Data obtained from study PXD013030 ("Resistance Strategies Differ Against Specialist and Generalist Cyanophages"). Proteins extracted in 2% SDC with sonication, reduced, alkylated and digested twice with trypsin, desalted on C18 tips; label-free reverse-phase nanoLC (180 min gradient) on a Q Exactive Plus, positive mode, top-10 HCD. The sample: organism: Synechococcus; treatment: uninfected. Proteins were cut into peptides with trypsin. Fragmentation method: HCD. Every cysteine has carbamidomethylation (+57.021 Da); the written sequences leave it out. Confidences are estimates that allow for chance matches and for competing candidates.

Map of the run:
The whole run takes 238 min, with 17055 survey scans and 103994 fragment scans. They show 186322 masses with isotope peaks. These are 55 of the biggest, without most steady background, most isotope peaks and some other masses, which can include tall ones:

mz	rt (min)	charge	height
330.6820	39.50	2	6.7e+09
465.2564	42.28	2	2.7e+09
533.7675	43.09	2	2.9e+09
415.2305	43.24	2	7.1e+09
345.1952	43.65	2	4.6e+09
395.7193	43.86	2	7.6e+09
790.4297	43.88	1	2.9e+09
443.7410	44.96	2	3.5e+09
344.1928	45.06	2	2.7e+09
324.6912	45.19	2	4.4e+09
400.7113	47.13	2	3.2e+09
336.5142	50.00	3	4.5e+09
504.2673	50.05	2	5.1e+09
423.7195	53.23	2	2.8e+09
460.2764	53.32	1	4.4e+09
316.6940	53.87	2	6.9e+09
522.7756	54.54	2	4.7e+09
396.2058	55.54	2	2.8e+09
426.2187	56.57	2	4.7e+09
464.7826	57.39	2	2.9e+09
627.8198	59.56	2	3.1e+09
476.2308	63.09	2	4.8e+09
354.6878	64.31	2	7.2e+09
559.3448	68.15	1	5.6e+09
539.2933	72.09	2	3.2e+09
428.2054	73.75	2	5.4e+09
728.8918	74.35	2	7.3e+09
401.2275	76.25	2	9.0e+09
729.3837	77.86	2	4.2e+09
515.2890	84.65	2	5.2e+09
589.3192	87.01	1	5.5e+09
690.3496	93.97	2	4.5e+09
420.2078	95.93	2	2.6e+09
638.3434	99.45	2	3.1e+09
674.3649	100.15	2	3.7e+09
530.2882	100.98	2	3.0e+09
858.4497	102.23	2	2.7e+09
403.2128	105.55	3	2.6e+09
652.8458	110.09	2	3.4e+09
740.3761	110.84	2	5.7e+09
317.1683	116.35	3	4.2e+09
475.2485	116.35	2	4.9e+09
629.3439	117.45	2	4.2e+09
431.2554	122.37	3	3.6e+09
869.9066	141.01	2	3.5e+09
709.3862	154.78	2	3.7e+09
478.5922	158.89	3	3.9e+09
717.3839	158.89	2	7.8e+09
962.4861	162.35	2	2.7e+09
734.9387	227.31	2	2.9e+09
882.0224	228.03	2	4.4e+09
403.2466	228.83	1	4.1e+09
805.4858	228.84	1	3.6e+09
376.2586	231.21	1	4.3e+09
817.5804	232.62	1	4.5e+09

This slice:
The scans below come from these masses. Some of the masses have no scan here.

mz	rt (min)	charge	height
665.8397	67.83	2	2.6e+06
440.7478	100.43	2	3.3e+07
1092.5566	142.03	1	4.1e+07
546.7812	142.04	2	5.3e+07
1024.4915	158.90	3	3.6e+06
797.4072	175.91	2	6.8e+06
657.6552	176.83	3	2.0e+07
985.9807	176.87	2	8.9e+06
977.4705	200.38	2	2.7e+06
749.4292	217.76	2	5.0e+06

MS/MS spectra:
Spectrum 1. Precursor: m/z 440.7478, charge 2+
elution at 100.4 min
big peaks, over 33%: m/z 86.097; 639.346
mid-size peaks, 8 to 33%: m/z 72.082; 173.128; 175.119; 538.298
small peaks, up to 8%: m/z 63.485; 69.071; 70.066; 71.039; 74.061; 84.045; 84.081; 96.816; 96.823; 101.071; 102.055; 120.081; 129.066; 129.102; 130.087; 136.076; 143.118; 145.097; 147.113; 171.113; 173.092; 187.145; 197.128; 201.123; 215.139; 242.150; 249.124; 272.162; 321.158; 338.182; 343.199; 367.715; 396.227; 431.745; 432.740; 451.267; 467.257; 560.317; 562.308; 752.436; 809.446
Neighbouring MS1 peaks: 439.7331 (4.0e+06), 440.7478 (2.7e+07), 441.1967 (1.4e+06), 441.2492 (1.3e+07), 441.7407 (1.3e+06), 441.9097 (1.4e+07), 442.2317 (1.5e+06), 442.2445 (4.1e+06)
Sequence: AGITSLYR, 0.99
Peaks accounted for: 74.061 imm. T; 86.097 imm. L/I; 101.071 a2; 129.066 b2; 136.076 imm. Y; 143.118 int(GI-CO); 171.113 int(GI); 173.128 int(SL-CO); 175.119 y1; 187.145 int(IT-CO); 197.128 int(IT-H2O); 201.123 int(SL); 215.139 int(IT); 242.150 b3; 272.162 int(GIT); 321.158 y2-NH3; 338.182 y2; 343.199 b4; 367.715 y6-H2O²⁺; 396.227 y7-H2O²⁺; 431.745 precursor-H2O²⁺; 451.267 y3; 538.298 y4; 639.346 y5; 752.436 y6; 809.446 y7

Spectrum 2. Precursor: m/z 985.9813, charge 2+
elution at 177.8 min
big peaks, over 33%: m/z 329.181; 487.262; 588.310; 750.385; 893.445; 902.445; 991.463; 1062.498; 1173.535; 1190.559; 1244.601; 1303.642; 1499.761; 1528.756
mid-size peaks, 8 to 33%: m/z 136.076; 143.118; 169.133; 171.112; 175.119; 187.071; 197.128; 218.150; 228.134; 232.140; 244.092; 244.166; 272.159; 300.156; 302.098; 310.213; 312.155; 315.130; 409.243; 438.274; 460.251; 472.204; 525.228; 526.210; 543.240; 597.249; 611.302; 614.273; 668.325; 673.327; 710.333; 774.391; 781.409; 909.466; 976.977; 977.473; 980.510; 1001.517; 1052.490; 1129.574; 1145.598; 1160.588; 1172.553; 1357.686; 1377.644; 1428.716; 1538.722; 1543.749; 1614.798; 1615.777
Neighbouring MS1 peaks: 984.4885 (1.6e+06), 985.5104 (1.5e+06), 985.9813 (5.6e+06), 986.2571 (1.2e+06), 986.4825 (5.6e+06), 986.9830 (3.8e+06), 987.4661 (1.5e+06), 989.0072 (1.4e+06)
Sequence: QDALDAIDQVQWTPASGR, 0.99
Peaks accounted for: 175.119 y1; 232.140 y2; 244.092 b2; 300.156 int(DAL); 315.130 b3; 487.262 y5; 525.228 b5-H2O; 526.210 b5-NH3; 543.240 b5; 588.310 y6; 597.249 b6-NH3; 614.273 b6; 710.333 b7-NH3; 774.391 y7; 902.445 y8; 976.977 precursor-H2O²⁺; 977.473 precursor-NH3²⁺; 1001.517 y9; 1052.490 b10-NH3; 1129.574 y10; 1244.601 y11; 1357.686 y12; 1428.716 y13; 1543.749 y14

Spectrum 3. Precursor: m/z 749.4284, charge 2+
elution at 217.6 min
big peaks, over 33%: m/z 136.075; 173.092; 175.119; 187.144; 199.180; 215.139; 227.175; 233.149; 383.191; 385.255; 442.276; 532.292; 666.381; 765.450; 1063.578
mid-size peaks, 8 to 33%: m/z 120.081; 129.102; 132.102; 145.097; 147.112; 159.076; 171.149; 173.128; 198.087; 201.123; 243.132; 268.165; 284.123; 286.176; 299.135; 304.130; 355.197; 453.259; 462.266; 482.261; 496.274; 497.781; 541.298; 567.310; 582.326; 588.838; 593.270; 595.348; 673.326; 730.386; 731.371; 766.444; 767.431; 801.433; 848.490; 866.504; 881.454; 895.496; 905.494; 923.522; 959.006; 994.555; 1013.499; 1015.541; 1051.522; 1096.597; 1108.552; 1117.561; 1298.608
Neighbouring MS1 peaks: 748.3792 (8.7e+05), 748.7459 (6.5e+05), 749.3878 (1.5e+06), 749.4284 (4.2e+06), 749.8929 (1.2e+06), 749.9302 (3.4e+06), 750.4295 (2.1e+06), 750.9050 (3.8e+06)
Sequence: VPADVLAVTGASIATL, 0.99
Peaks accounted for: 132.102 y1; 215.139 y2-H2O; 233.149 y2; 268.165 b3; 284.123 int(PAD); 286.176 y3-H2O; 355.197 a4; 383.191 b4; 482.261 b5; 496.274 int(PADVL); 567.310 int(PADVLA); 595.348 b6; 666.381 b7; 765.450 b8; 848.490 b9-H2O; 866.504 b9; 923.522 b10; 994.555 b11; 1063.578 b12-H2O

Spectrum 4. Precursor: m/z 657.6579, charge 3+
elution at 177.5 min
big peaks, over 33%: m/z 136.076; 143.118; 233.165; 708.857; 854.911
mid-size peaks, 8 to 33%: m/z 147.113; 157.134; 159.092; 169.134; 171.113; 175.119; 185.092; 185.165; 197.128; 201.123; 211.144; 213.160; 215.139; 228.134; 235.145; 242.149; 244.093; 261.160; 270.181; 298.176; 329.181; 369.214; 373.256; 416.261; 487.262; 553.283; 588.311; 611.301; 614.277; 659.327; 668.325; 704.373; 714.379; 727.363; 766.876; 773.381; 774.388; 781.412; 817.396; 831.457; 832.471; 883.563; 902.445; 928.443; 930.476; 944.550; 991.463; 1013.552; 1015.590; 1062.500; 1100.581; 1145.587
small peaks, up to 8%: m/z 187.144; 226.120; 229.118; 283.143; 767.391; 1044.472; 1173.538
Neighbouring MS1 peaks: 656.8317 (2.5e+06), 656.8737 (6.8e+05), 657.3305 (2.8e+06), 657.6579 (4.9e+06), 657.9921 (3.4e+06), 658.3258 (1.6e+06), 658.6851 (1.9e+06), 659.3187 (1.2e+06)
Same neutral mass as scan 2, at another charge and at about the same time. Shared peaks include that scan's b2, b6, y1, y5, y6, y7 and y8.
Sequence: QDALDAIDQVQWTPASGR, 0.90
Peaks accounted for: 159.092 imm. W; 175.119 y1; 244.093 b2; 487.262 y5; 588.311 y6; 614.277 b6; 727.363 b7; 774.388 y7; 902.445 y8

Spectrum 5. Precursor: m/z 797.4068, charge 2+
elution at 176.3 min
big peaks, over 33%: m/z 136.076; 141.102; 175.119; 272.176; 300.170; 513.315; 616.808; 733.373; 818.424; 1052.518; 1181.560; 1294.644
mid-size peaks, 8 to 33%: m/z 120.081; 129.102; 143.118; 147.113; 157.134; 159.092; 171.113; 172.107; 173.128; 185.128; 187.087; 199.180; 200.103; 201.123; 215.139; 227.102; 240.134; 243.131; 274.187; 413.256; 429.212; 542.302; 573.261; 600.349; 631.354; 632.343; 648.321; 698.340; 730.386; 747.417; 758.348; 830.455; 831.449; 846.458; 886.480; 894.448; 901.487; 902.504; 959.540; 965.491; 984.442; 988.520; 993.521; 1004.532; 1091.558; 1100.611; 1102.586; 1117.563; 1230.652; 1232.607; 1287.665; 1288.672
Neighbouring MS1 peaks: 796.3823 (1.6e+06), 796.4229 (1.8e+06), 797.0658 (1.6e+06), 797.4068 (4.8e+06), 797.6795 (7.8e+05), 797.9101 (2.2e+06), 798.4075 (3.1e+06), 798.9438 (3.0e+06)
Sequence: IWLESAM[+15.9949]FSPAAVR, 0.99
Peaks accounted for: 120.081 imm. F; 143.118 int(AV-CO); 159.092 imm. W; 171.113 int(AV); 175.119 y1; 240.134 int(PAA); 272.176 a2; 274.187 y2; 300.170 b2; 413.256 b3; 429.212 int(WLE); 513.315 y5; 542.302 b4; 600.349 y6; 730.386 y7-NH3; 747.417 y7; 830.455 y8-CH4SO; 894.448 y8; 901.487 y9-CH4SO; 965.491 y9; 988.520 y10-CH4SO; 1052.518 y10; 1117.563 y11-CH4SO; 1181.560 y11; 1230.652 y12-CH4SO; 1294.644 y12

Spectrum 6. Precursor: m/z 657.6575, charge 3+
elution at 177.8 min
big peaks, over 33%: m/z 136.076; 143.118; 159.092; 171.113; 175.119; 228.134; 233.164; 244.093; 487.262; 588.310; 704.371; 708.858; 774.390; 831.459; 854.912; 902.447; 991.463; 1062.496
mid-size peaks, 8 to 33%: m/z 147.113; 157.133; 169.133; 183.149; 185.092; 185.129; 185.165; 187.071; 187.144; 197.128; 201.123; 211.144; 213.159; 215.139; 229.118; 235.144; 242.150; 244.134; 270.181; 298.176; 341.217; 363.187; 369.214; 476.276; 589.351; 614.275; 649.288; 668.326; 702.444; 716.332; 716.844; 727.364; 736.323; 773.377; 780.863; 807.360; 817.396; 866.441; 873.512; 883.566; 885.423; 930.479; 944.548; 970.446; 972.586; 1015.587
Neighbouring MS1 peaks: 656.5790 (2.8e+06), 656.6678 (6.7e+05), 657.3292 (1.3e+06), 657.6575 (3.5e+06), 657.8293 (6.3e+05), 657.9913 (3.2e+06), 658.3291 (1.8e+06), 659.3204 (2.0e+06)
Same precursor as scan 4 and at about the same time. Shared peaks include scan 4's b2, b6, b7, y1, y5, y6, y7 and y8.
Sequence: QDALDAIDQVQWTPASGR, 0.99
Peaks accounted for: 159.092 imm. W; 175.119 y1; 244.093 b2; 244.134 y5²⁺; 487.262 y5; 588.310 y6; 614.275 b6; 727.364 b7; 774.390 y7; 885.423 y8-NH3; 902.447 y8; 970.446 b9

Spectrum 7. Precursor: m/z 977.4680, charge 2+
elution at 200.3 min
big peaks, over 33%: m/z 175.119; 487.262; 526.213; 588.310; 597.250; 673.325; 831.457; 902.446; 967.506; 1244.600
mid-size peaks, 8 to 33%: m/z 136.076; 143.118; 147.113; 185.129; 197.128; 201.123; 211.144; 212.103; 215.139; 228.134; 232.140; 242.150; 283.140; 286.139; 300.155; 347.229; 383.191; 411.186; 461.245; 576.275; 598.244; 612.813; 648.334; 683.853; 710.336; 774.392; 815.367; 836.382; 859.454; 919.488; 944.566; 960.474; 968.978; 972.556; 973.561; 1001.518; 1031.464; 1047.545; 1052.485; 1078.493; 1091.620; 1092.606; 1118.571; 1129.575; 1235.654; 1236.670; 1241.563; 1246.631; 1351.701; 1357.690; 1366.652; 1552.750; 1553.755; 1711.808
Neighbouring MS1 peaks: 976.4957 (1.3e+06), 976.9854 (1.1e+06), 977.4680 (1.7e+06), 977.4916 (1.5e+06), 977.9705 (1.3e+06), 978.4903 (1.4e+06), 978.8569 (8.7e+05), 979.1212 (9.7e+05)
Against scan 2, this peptide measures about 17.03 Da lighter. Recurring here: that scan's y5, y6, y7, y8, y9, y10, y11 and y12. Shifted by that mass: that scan's b5 to 526.213, b6 to 597.250.
Sequence: [-17.0265]-QDALDAIDQVQWTPASGR, 0.99
Peaks accounted for: 175.119 y1; 185.129 int(AL); 228.134 int(QV); 232.140 y2; 300.155 int(DAL); 383.191 a4; 411.186 b4; 487.262 y5; 526.213 b5; 588.310 y6; 597.250 b6; 710.336 b7; 774.392 y7; 902.446 y8; 1001.518 y9; 1052.485 b10; 1129.575 y10; 1244.600 y11; 1357.690 y12

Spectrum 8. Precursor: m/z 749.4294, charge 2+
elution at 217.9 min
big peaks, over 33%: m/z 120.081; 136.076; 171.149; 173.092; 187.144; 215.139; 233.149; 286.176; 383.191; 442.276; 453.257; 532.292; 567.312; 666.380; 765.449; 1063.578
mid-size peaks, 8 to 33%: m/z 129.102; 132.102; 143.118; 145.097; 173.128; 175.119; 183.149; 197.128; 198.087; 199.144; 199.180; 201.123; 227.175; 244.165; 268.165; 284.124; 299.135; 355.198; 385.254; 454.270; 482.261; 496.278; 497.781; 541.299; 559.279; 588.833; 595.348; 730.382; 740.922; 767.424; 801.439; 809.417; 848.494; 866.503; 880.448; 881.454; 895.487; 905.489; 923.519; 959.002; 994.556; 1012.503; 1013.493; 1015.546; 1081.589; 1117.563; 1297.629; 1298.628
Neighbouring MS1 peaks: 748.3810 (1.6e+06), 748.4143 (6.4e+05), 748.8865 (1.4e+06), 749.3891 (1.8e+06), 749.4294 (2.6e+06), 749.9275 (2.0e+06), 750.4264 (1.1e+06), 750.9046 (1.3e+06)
The same precursor as scan 3 and at about the same time. Shared peaks include that scan's b6, b7, b8, b9, b10, b11, y1 and y2.
Sequence: VPADVLAVTGASIATL, 0.99
Peaks accounted for: 132.102 y1; 197.128 b2; 215.139 y2-H2O; 233.149 y2; 268.165 b3; 284.124 int(PAD); 286.176 y3-H2O; 355.198 a4; 383.191 b4; 482.261 b5; 496.278 int(PADVL); 567.312 int(PADVLA); 595.348 b6; 666.380 b7; 740.922 precursor-NH3²⁺; 765.449 b8; 848.494 b9-H2O; 866.503 b9; 923.519 b10; 994.556 b11; 1063.578 b12-H2O; 1081.589 b12

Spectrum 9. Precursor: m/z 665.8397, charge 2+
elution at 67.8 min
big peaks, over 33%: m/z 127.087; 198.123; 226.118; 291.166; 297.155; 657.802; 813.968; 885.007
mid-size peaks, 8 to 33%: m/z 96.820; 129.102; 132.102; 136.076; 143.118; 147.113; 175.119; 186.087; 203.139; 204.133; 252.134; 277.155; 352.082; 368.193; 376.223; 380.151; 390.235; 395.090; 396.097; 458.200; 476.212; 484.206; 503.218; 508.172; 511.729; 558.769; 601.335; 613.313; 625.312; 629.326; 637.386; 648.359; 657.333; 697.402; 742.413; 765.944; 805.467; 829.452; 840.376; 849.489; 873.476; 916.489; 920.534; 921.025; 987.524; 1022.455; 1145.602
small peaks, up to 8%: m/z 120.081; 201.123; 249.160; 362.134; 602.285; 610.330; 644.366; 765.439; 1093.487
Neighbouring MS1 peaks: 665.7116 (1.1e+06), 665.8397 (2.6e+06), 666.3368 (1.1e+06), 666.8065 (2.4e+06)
Sequence: GQGTASGGAVEGIAR, 0.80
Peaks accounted for: 175.119 y1; 186.087 b2; 644.366 y6; 657.333 precursor-NH3²⁺; 697.402 y7-H2O; 829.452 y9; 916.489 y10; 987.524 y11; 1145.602 y13

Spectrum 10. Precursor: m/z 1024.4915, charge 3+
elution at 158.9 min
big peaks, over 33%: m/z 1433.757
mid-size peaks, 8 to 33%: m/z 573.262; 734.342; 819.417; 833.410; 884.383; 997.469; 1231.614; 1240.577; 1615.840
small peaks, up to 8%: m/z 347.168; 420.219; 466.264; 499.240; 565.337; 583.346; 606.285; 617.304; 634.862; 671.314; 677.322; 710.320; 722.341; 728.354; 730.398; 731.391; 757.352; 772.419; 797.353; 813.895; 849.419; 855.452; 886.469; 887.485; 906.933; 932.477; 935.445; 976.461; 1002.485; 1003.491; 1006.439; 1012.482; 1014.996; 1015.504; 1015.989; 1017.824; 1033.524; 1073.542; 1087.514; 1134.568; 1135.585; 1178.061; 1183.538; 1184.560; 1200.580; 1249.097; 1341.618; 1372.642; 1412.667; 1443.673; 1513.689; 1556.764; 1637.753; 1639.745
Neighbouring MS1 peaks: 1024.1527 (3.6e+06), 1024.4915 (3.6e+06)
Sequence: no reliable match

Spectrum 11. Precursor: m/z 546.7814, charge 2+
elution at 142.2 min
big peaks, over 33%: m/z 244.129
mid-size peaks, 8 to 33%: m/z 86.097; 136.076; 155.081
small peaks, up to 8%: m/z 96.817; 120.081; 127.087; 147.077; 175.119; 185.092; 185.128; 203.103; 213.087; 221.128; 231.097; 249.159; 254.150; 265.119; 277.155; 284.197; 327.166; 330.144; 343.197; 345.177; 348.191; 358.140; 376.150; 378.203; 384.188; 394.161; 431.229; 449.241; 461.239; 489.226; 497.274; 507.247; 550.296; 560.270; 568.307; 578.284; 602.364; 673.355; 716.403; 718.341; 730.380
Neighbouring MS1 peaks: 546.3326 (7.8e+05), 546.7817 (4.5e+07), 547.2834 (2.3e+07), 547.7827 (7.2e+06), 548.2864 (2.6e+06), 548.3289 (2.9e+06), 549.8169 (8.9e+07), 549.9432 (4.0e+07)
Sequence: ETYLALGTPGA, 0.99
Peaks accounted for: 86.097 imm. L/I; 127.087 int(PG-CO); 136.076 imm. Y; 147.077 y2; 155.081 int(PG); 185.128 int(LA); 203.103 a2; 213.087 b2-H2O; 231.097 b2; 244.129 y3; 249.159 int(YL-CO); 265.119 int(TY); 277.155 int(YL); 327.166 y4-H2O; 343.197 int(ALGT); 345.177 y4; 348.191 int(YLA); 376.150 b3-H2O; 378.203 int(TYL); 384.188 y5-H2O; 394.161 b3; 449.241 int(TYLA); 497.274 y6-H2O; 507.247 b4; 560.270 b5-H2O; 568.307 y7-H2O; 578.284 b5; 673.355 b6-H2O; 730.380 b7-H2O

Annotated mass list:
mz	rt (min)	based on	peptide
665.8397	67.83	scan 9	GQGTASGGAVEGIAR (uncertain)
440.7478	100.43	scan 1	AGITSLYR
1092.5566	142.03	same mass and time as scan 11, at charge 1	ETYLALGTPGA
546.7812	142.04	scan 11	ETYLALGTPGA
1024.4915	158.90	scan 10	unknown
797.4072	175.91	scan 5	IWLESAM[+15.9949]FSPAAVR
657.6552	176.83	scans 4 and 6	QDALDAIDQVQWTPASGR
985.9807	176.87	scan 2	QDALDAIDQVQWTPASGR
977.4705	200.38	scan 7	[-17.0265]-QDALDAIDQVQWTPASGR
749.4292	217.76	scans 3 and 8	VPADVLAVTGASIATL